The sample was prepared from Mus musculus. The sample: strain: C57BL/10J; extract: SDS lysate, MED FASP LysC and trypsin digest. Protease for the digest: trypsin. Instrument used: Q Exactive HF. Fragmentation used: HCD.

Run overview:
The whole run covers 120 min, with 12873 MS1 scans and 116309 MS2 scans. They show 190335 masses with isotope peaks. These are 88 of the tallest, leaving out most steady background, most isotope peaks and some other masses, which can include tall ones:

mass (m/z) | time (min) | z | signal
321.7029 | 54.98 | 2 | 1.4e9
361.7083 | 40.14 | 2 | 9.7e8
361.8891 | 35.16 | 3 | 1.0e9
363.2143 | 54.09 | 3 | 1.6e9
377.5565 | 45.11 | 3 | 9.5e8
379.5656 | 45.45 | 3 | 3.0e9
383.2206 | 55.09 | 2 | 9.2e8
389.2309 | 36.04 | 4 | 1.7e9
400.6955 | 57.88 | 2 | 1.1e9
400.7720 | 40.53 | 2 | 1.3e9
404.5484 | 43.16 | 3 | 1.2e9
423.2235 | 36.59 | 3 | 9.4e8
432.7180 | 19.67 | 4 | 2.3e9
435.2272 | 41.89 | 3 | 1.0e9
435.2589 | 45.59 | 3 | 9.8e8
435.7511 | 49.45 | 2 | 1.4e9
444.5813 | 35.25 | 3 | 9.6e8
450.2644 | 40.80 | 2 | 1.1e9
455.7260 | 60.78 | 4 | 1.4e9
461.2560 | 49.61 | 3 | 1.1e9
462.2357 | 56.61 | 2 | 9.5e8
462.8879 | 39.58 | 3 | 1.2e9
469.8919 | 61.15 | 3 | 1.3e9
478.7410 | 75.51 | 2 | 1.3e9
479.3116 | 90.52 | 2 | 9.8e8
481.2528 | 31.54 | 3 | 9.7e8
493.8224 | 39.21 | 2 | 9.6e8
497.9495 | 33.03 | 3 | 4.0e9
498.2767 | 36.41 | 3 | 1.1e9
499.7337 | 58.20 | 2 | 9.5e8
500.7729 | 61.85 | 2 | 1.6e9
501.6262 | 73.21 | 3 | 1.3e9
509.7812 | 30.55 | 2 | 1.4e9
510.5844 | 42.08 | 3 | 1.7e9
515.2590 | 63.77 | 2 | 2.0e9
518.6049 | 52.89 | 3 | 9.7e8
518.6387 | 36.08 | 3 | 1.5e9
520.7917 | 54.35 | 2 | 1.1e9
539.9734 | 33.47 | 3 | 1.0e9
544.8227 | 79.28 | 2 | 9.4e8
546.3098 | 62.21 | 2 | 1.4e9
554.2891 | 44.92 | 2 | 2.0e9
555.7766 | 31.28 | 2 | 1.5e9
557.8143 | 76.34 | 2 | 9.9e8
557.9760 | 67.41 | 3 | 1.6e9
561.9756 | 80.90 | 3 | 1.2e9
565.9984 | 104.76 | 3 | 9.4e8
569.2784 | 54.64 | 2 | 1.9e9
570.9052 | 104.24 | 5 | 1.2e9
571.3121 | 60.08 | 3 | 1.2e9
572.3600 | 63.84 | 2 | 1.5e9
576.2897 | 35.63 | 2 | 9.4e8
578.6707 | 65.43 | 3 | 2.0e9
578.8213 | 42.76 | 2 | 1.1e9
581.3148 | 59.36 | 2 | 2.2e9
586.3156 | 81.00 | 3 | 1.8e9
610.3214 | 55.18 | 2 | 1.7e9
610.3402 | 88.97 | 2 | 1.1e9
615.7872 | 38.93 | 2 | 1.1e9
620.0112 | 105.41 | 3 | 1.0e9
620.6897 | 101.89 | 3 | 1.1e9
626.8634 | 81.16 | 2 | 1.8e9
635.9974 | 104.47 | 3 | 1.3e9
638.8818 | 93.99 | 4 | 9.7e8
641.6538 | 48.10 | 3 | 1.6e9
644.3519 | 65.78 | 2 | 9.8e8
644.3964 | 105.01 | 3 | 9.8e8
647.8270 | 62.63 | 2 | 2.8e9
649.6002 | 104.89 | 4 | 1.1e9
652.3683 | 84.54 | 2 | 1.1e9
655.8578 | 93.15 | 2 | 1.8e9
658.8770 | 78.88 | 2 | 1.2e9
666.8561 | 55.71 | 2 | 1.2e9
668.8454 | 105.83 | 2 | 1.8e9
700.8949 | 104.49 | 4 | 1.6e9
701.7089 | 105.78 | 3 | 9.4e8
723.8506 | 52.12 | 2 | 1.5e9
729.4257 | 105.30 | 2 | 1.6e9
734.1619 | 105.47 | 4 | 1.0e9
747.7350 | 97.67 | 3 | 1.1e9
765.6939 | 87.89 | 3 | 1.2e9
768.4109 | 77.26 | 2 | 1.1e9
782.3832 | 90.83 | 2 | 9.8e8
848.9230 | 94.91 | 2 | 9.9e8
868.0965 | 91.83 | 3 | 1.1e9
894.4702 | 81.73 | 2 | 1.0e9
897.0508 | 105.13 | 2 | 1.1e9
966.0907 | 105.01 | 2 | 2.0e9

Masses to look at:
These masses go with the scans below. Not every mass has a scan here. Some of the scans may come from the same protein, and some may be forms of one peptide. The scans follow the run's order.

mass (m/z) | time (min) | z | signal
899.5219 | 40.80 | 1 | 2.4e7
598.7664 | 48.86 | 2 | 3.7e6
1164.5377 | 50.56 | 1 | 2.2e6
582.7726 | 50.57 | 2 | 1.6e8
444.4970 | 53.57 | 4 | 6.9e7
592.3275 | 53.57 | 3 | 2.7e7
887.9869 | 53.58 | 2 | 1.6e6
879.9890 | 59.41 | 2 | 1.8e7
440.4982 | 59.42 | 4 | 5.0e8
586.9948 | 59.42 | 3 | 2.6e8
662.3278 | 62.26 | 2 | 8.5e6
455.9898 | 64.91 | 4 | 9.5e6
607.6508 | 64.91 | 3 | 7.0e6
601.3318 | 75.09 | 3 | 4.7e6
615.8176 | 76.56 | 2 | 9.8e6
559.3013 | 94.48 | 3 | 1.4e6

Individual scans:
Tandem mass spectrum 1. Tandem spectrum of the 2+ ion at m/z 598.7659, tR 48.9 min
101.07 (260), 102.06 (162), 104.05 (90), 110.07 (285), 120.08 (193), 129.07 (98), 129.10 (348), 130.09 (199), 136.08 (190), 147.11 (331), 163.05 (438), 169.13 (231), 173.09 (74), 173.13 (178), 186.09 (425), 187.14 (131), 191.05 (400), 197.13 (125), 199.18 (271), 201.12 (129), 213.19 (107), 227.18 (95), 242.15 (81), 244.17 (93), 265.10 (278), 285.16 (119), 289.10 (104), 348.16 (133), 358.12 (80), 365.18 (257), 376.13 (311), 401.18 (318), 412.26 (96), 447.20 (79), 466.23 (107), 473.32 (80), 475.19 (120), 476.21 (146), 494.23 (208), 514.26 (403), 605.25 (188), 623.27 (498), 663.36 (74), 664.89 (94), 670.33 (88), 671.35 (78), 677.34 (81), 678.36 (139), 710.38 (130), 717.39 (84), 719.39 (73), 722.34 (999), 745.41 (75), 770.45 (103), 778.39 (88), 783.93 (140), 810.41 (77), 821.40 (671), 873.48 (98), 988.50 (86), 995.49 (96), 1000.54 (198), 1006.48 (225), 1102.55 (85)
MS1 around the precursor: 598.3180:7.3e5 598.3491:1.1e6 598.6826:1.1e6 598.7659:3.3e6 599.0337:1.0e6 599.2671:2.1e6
What each peak is:
* 147.11 = y1 +K
* 365.18 = y2 +W(+31.99)
* 494.23 = y3 +E
* 623.27 = y4 +E
* 722.34 = y5 +V
* 821.40 = y6 +V
* 1006.48 = y8 +GQ
* 191.05 = b2 +SC
* 376.13 = b4 +GQ
* 475.19 = b5 +V
* 129.10 = y1-H2O
* 130.09 = y1-NH3
* 348.16 = y2-NH3
* 476.21 = y3-H2O
* 466.23 = y7-H2O^2
* 358.12 = b4-H2O
* 163.05 = a2
* 447.20 = a5
* 186.09 = internal-GQ
* 285.16 = internal-GQV
* 289.10 = internal-CGQ
* 101.07 = imm(Q)
* 102.06 = imm(E)
Plausible peptides:
1) SCGQVVEEW(+31.99)K	probable
From: Sodium/potassium-transporting ATPase subunit beta-2 (Atp1b2, P14231)

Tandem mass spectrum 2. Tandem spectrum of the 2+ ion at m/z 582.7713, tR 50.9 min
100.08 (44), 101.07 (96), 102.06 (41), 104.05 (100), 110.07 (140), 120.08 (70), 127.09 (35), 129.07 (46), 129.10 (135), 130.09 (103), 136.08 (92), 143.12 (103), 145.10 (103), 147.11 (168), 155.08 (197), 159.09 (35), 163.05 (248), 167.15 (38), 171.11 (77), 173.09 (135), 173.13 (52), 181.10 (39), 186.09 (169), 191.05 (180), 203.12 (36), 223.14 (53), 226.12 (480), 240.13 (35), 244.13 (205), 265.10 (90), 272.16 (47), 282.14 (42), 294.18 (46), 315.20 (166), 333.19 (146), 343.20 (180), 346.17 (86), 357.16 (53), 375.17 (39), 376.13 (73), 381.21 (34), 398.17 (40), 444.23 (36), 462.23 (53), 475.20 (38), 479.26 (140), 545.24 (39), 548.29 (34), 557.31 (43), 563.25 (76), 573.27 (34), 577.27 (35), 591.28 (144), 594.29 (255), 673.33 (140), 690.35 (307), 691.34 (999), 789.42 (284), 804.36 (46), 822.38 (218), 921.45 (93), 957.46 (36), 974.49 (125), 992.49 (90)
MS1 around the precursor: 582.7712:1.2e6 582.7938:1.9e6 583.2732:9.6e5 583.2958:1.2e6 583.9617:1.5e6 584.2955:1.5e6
Compared with scan 1, this peptide measures about 31.99 Da lighter. Recurring here: that scan's b2, b4, b5 and y1. Moved by the same mass: scan 1's y2 to 333.19, y3 to 462.23, y4 to 591.28, y5 to 690.35, y6 to 789.42.
What each peak is:
* 147.11 = y1 +K
* 333.19 = y2 +W
* 462.23 = y3 +E
* 591.28 = y4 +E
* 690.35 = y5 +V
* 789.42 = y6 +V
* 974.49 = y8 +GQ
* 191.05 = b2 +SC
* 376.13 = b4 +GQ
* 475.20 = b5 +V
* 129.10 = y1-H2O
* 130.09 = y1-NH3
* 444.23 = y3-H2O
* 573.27 = y4-H2O
* 957.46 = y8-NH3
* 163.05 = a2
* 101.07 = imm(Q)
* 102.06 = imm(E)
* 159.09 = imm(W)
Plausible peptides:
1) SCGQVVEEWK	secure
From: Sodium/potassium-transporting ATPase subunit beta-2 (Atp1b2, P14231)
Probable second peptide in the scan: ATAVMPDGQFK (2+, m/z 582.79): b2 173.09, b3 244.13, y2 294.18, b4 343.20, y4 479.26, y5 594.29, y6 691.34, y7 822.38, y8 921.45, y9 992.49

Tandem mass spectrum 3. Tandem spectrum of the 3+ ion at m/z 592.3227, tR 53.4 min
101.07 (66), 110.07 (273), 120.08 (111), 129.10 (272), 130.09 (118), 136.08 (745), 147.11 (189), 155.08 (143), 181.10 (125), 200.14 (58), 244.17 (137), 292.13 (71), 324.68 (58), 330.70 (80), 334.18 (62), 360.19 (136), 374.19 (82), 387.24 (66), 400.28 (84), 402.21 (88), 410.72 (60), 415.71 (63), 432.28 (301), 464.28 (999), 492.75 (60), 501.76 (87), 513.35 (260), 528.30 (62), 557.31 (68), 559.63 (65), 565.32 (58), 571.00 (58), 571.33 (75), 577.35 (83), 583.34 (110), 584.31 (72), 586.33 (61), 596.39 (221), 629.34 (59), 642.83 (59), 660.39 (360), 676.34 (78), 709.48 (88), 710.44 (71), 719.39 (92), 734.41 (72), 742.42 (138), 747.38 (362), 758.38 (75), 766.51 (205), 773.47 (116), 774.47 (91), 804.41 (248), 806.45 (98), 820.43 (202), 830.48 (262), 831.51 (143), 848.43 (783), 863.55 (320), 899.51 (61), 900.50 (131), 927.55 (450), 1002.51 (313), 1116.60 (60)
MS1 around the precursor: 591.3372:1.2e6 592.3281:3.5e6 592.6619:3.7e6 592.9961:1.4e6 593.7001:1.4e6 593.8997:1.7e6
What each peak is:
* 147.11 = y1 +K
* 244.17 = y2 +P
* 513.35 = y4 +IR
* 660.39 = y5 +M(+15.99)
* 330.70 = y5^2
* 773.47 = y6 +L
* 387.24 = y6^2
* 927.55 = y8 +PG
* 464.28 = y8^2
* 742.42 = y13^2
* 806.45 = y14^2 +Q
* 292.13 = b2 +YQ
* 676.34 = b5 +DRL
* 747.38 = b6 +A
* 374.19 = b6^2
* 848.43 = b7 +T
* 1002.51 = b9 +PG
* 501.76 = b9^2
* 129.10 = y1-H2O
* 130.09 = y1-NH3
* 596.39 = y5-CH4SO
* 709.48 = y6-CH4SO
* 863.55 = y8-CH4SO
* 432.28 = y8-CH4SO^2
* 415.71 = b7-H2O^2
* 492.75 = b9-H2O^2
* 719.39 = a6
* 820.43 = a7
* 586.33 = precursor-H2O^3
* 155.08 = internal-PG
* 101.07 = imm(Q)
* 136.08 = imm(Y)
Plausible peptides:
1) YQDRLATPGLM(+15.99)IRPK	probable
From: Sodium/potassium-transporting ATPase subunit beta-2 (Atp1b2, P14231)

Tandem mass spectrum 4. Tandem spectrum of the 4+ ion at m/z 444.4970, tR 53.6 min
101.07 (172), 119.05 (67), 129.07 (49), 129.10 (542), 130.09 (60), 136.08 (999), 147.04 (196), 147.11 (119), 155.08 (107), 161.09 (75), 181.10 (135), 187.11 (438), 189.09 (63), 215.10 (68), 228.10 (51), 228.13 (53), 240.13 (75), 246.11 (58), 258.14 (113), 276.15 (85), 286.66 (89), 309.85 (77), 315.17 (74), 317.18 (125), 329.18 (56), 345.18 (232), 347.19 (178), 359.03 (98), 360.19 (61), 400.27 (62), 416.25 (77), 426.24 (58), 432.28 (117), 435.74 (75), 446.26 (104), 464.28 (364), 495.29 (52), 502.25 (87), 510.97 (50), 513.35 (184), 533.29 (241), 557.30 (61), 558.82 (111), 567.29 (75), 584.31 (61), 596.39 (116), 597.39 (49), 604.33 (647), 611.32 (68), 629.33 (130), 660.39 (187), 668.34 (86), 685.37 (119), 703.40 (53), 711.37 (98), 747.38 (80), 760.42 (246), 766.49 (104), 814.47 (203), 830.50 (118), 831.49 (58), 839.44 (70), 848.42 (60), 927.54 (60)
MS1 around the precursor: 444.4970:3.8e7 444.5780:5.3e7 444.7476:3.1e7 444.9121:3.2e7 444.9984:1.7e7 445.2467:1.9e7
Same neutral mass as scan 3, in a different charge state and at about the same time. The peaks in common include scan 3's b6, b7, y1, y4, y5, y8 and y8^2.
What each peak is:
* 147.11 = y1 +K
* 400.27 = y3 +RP
* 513.35 = y4 +I
* 660.39 = y5 +M(+15.99)
* 830.50 = y7 +GL
* 927.54 = y8 +P
* 464.28 = y8^2
* 309.85 = y8^3
* 495.29 = y13^3
* 747.38 = b6
* 848.42 = b7 +T
* 129.10 = y1-H2O
* 130.09 = y1-NH3
* 766.49 = y7-CH4SO
* 432.28 = y8-CH4SO^2
* 101.07 = imm(Q)
* 136.08 = imm(Y)
Plausible peptides:
1) YQDRLATPGLM(+15.99)IRPK	secure
From: Sodium/potassium-transporting ATPase subunit beta-2 (Atp1b2, P14231)
Probable second peptide in the scan: TSGVVQGVASVAEK (3+, m/z 444.58): b2 189.09, b3 246.11, y2 276.15, b4 345.18, y3 347.19, y4 446.26, y5 533.29, y6 604.33, b7 629.33, y7 703.40, y8 760.42

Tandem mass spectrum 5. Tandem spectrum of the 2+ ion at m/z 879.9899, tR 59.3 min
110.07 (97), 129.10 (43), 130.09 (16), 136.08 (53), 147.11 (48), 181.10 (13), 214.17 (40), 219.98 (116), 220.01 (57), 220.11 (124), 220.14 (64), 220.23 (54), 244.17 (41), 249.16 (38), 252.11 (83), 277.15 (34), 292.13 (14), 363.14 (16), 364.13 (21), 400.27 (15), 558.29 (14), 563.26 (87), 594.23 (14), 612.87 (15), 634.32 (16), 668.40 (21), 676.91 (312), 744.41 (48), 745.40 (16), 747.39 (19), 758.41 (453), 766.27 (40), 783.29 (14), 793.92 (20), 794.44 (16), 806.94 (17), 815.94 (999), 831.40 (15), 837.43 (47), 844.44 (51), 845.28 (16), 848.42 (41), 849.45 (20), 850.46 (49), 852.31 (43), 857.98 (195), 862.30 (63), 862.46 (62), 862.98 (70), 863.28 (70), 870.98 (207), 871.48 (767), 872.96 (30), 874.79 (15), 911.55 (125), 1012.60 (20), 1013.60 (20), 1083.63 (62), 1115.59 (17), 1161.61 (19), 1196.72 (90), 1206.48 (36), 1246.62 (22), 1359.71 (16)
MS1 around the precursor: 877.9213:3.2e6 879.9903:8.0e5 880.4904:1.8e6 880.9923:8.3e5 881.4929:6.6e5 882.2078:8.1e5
Compared with scan 3, this peptide measures about 15.98 Da lighter. The peaks in common include scan 3's b2, b6, b7, y1 and y2. Moved by the same mass: that scan's y8 to 911.55.
What each peak is:
* 147.11 = y1 +K
* 244.17 = y2 +P
* 400.27 = y3 +R
* 911.55 = y8
* 1012.60 = y9 +T
* 1083.63 = y10 +A
* 1196.72 = y11 +L
* 676.91 = y12^2 +R
* 292.13 = b2 +YQ
* 563.26 = b4 +DR
* 747.39 = b6 +LA
* 848.42 = b7 +T
* 1115.59 = b10 +PGL
* 558.29 = b10^2
* 1246.62 = b11 +M
* 1359.71 = b12 +I
* 758.41 = b13^2 +R
* 806.94 = b14^2 +P
* 129.10 = y1-H2O
* 130.09 = y1-NH3
* 668.40 = y12-NH3^2
* 831.40 = b7-NH3
* 870.98 = precursor-H2O^2
* 871.48 = precursor-NH3^2
* 136.08 = imm(Y)
* 1013.60 = y9 13C
Plausible peptides:
1) YQDRLATPGLMIRPK	secure
From: Sodium/potassium-transporting ATPase subunit beta-2 (Atp1b2, P14231)

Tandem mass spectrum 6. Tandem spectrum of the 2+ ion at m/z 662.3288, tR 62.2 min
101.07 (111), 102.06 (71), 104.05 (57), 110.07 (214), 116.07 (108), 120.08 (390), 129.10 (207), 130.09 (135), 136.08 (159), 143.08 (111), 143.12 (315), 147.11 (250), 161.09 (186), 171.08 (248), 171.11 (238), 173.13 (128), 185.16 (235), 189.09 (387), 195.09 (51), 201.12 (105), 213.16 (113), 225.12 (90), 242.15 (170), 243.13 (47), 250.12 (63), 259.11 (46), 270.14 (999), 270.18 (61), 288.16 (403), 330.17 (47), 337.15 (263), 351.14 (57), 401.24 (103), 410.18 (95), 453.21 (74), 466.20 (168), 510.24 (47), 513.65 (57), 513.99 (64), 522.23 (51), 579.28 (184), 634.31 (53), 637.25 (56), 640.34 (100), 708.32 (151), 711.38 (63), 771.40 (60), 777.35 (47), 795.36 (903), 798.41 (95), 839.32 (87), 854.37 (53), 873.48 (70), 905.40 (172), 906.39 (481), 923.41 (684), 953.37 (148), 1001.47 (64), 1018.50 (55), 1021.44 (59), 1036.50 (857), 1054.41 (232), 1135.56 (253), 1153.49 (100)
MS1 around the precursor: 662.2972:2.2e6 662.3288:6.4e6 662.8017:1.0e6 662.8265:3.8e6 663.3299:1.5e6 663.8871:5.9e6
What each peak is:
* 147.11 = y1 +K
* 250.12 = y2 +C
* 337.15 = y3 +S
* 466.20 = y4 +E
* 579.28 = y5 +L
* 708.32 = y6 +E
* 795.36 = y7 +S
* 923.41 = y8 +Q
* 1036.50 = y9 +L
* 1135.56 = y10 +V
* 189.09 = b2 +ST
* 288.16 = b3 +V
* 401.24 = b4 +L
* 129.10 = y1-H2O
* 130.09 = y1-NH3
* 777.35 = y7-H2O
* 905.40 = y8-H2O
* 906.39 = y8-NH3
* 453.21 = y8-H2O^2
* 1018.50 = y9-H2O
* 510.24 = y9-NH3^2
* 171.08 = b2-H2O
* 270.14 = b3-H2O
* 161.09 = a2
* 173.13 = internal-TV-CO
* 185.16 = internal-VL-CO
* 201.12 = internal-TV
* 213.16 = internal-VL
* 225.12 = internal-EL-H2O
* 242.15 = internal-LQ
* 243.13 = internal-EL
* 330.17 = internal-SEL
* 101.07 = imm(Q)
* 102.06 = imm(E)
Plausible peptides:
1) STVLQSELESCK	secure
From: Geranylgeranyl transferase type-2 subunit alpha (Rabggta, Q9JHK4)

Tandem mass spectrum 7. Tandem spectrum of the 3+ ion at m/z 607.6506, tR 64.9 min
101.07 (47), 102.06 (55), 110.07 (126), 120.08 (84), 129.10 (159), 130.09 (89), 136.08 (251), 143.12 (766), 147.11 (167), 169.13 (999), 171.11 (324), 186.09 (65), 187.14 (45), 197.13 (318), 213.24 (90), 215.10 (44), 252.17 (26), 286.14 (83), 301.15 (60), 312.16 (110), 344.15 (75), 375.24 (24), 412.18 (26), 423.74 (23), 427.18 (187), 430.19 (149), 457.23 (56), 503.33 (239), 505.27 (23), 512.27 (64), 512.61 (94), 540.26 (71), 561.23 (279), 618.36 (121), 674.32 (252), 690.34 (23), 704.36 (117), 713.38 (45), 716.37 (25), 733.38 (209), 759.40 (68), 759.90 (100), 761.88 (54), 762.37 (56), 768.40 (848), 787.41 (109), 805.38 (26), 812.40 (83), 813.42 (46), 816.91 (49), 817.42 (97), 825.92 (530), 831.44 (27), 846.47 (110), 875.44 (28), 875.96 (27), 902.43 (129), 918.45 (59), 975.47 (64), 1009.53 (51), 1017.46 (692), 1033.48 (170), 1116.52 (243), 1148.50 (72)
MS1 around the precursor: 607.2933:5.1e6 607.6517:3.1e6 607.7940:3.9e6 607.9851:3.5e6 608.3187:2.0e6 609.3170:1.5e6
What each peak is:
* 147.11 = y1 +K
* 503.33 = y4 +LRS
* 252.17 = y4^2
* 618.36 = y5 +D
* 733.38 = y6 +D
* 846.47 = y7 +L
* 423.74 = y7^2
* 1009.53 = y8 +Y
* 505.27 = y8^2
* 768.40 = y13^2
* 512.61 = y13^3
* 825.92 = y14^2 +D
* 171.11 = b2 +AV
* 286.14 = b3 +D
* 812.40 = b8
* 975.47 = b9 +Y
* 129.10 = y1-H2O
* 130.09 = y1-NH3
* 716.37 = y6-NH3
* 759.40 = y13-H2O^2
* 759.90 = y13-NH3^2
* 816.91 = y14-H2O^2
* 143.12 = a2
* 215.10 = internal-VD
* 312.16 = internal-VDP
* 344.15 = internal-LDD
* 457.23 = internal-LDDL
* 690.34 = internal-PMRAAY
* 136.08 = imm(Y)
* 817.42 = y14-H2O^2 13C
Plausible peptides:
1) AVDPMRAAYLDDLRSK	secure
From: Geranylgeranyl transferase type-2 subunit alpha (Rabggta, Q9JHK4)

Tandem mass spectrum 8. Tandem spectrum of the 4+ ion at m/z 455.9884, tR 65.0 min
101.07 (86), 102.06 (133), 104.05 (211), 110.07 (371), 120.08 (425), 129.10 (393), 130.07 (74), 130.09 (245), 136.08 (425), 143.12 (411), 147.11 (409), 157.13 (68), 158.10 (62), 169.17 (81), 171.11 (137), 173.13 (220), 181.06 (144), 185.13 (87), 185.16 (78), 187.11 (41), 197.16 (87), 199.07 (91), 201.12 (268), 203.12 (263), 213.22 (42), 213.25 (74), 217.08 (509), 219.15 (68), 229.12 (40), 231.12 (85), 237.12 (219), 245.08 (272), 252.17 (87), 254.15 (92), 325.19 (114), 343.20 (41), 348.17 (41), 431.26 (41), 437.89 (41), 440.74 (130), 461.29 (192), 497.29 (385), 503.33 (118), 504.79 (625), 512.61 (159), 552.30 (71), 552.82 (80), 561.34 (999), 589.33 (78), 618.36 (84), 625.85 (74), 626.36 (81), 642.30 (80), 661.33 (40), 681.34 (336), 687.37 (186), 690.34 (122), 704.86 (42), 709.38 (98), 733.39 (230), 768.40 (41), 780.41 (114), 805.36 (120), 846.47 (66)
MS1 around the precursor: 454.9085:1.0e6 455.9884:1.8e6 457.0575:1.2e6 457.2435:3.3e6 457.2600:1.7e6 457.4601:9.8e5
The same neutral mass as scan 7, in a different charge state and at about the same time. The peaks in common include that scan's y1, y4, y4^2, y5, y6, y7, y13^2 and y13^3.
What each peak is:
* 147.11 = y1 +K
* 503.33 = y4 +LRS
* 252.17 = y4^2
* 618.36 = y5 +D
* 733.39 = y6 +D
* 846.47 = y7 +L
* 768.40 = y13^2
* 512.61 = y13^3
* 171.11 = b2 +AV
* 129.10 = y1-H2O
* 130.09 = y1-NH3
* 143.12 = a2
* 690.34 = internal-PMRAAY
* 104.05 = imm(M)
* 136.08 = imm(Y)
Plausible peptides:
1) AVDPMRAAYLDDLRSK	probable
From: Geranylgeranyl transferase type-2 subunit alpha (Rabggta, Q9JHK4)

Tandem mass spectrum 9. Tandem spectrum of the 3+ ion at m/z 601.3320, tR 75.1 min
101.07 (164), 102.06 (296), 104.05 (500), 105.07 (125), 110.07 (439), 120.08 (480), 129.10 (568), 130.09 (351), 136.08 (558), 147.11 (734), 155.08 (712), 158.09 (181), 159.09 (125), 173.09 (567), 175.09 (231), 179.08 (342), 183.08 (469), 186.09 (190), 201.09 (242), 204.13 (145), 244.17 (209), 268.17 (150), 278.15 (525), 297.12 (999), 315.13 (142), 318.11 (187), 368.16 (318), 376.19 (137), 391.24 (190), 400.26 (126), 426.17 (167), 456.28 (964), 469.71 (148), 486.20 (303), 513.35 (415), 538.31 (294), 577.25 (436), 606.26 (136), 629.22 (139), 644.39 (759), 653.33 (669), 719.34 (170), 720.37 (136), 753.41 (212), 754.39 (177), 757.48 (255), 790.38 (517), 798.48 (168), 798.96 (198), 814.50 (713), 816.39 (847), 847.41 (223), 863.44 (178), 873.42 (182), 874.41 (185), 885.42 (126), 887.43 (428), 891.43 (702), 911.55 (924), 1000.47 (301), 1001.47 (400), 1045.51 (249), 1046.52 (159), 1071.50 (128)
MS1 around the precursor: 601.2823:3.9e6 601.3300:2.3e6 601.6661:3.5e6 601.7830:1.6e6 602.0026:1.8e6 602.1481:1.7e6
Compared with scan 5, the neutral mass is about 43.01 Da heavier. Recurring here: that scan's y1, y2, y3 and y8. Shifted by that mass: that scan's b4 to 606.26, b6 to 790.38, b7 to 891.43.
What each peak is:
* 147.11 = y1 +K
* 244.17 = y2 +P
* 400.26 = y3 +R
* 513.35 = y4 +I
* 644.39 = y5 +M
* 757.48 = y6 +L
* 814.50 = y7 +G
* 911.55 = y8 +P
* 456.28 = y8^2
* 606.26 = b4
* 719.34 = b5 +L
* 790.38 = b6 +A
* 891.43 = b7 +T
* 1045.51 = b9 +PG
* 129.10 = y1-H2O
* 130.09 = y1-NH3
* 318.11 = b2-NH3
* 873.42 = b7-H2O
* 874.41 = b7-NH3
* 179.08 = a1
* 863.44 = a7
* 155.08 = internal-PG
* 173.09 = internal-AT
* 268.17 = internal-PGL
* 101.07 = imm(Q)
* 104.05 = imm(M)
* 136.08 = imm(Y)
Plausible peptides:
1) (+43.01)-YQDRLATPGLMIRPK	favoured
From: Sodium/potassium-transporting ATPase subunit beta-2 (Atp1b2, P14231), if the peptide is right

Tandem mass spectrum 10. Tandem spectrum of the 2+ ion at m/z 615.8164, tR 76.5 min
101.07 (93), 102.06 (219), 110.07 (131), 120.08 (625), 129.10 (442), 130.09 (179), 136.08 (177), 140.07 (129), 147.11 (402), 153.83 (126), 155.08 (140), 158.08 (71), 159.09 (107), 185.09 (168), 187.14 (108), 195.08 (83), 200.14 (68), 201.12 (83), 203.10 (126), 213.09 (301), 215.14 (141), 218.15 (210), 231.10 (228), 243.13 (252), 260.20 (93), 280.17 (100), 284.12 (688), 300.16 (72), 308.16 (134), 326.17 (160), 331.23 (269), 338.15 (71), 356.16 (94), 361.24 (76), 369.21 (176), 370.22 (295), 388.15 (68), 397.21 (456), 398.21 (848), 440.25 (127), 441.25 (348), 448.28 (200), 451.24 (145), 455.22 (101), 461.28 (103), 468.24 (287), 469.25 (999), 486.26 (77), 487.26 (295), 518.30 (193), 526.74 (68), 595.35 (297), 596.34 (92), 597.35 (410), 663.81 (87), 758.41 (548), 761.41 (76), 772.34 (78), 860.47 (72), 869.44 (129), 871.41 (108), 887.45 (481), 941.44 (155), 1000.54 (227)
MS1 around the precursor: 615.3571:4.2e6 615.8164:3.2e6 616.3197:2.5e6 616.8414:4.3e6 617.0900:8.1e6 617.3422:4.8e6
What each peak is:
* 147.11 = y1 +K
* 260.20 = y2 +L
* 361.24 = y3 +T
* 448.28 = y4 +S
* 595.35 = y5 +F
* 758.41 = y6 +Y
* 887.45 = y7 +E
* 1000.54 = y8 +L
* 231.10 = b2 +ET
* 129.10 = y1-H2O
* 130.09 = y1-NH3
* 869.44 = y7-H2O
* 213.09 = b2-H2O
* 326.17 = b3-H2O
* 455.22 = b4-H2O
* 102.06 = a1
* 203.10 = a2
* 120.08 = imm(F)
* 136.08 = imm(Y)
Plausible peptides:
1) ETLEYFSTLK	secure
From: Geranylgeranyl transferase type-2 subunit alpha (Rabggta, Q9JHK4)

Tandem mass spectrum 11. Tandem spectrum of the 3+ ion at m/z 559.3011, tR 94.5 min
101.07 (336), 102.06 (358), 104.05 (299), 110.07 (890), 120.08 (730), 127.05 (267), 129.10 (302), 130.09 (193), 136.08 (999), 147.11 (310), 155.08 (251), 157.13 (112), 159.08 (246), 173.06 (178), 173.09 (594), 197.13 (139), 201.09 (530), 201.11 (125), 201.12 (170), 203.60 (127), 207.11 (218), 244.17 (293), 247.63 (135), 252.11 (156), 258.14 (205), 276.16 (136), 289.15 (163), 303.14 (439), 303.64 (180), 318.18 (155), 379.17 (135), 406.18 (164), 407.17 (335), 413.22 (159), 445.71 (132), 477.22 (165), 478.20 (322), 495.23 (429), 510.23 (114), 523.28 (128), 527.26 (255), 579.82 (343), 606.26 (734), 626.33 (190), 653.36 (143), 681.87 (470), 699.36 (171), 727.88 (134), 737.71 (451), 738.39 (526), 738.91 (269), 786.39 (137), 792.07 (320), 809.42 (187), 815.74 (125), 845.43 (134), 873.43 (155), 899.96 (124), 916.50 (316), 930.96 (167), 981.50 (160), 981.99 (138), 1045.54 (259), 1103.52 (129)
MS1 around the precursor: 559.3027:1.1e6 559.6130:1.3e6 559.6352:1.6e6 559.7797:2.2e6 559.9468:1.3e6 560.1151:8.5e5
What each peak is:
* 147.11 = y1 +K
* 244.17 = y2 +P
* 916.50 = y8
* 1045.54 = y9 +E
* 523.28 = y9^2
* 579.82 = y10^2 +L
* 653.36 = y11^2 +F
* 681.87 = y12^2 +G
* 201.09 = b2 +AE
* 129.10 = y1-H2O
* 130.09 = y1-NH3
* 173.09 = a2
* 318.18 = internal-LGF
* 102.06 = imm(E)
* 120.08 = imm(F)
Plausible peptides:
1) AELGFLESCLRVNPK	secure
From: Geranylgeranyl transferase type-2 subunit alpha (Rabggta, Q9JHK4)

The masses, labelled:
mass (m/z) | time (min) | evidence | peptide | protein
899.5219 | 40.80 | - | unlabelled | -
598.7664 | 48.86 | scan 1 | SCGQVVEEW(+31.99)K | Atp1b2
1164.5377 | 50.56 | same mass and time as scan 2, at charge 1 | SCGQVVEEWK | Atp1b2
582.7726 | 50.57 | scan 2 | SCGQVVEEWK | Atp1b2
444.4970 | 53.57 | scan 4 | YQDRLATPGLM(+15.99)IRPK | Atp1b2
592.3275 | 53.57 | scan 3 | YQDRLATPGLM(+15.99)IRPK | Atp1b2
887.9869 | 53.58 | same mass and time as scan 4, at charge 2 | YQDRLATPGLM(+15.99)IRPK | Atp1b2
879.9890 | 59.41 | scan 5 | YQDRLATPGLMIRPK | Atp1b2
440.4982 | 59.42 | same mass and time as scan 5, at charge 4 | YQDRLATPGLMIRPK | Atp1b2
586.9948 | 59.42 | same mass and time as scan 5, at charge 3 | YQDRLATPGLMIRPK | Atp1b2
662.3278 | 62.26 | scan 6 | STVLQSELESCK | Rabggta
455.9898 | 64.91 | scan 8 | AVDPMRAAYLDDLRSK | Rabggta
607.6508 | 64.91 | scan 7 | AVDPMRAAYLDDLRSK | Rabggta
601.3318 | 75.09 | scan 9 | (+43.01)-YQDRLATPGLMIRPK (uncertain) | Atp1b2, if the peptide is right
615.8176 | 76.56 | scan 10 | ETLEYFSTLK | Rabggta
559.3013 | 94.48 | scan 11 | AELGFLESCLRVNPK | Rabggta

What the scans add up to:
- Scans 1, 2, 3, 4 and 5: 2 peptides of Sodium/potassium-transporting ATPase subunit beta-2 (Atp1b2, P14231). These scans cover residues 9-18 and 73-87 of its 290 residues. Scan 9 may belong here too.
- Scans 6, 7, 8, 10 and 11: 4 peptides of Geranylgeranyl transferase type-2 subunit alpha (Rabggta, Q9JHK4). These scans cover residues 91-105, 361-372 and 403-428 of its 567 residues.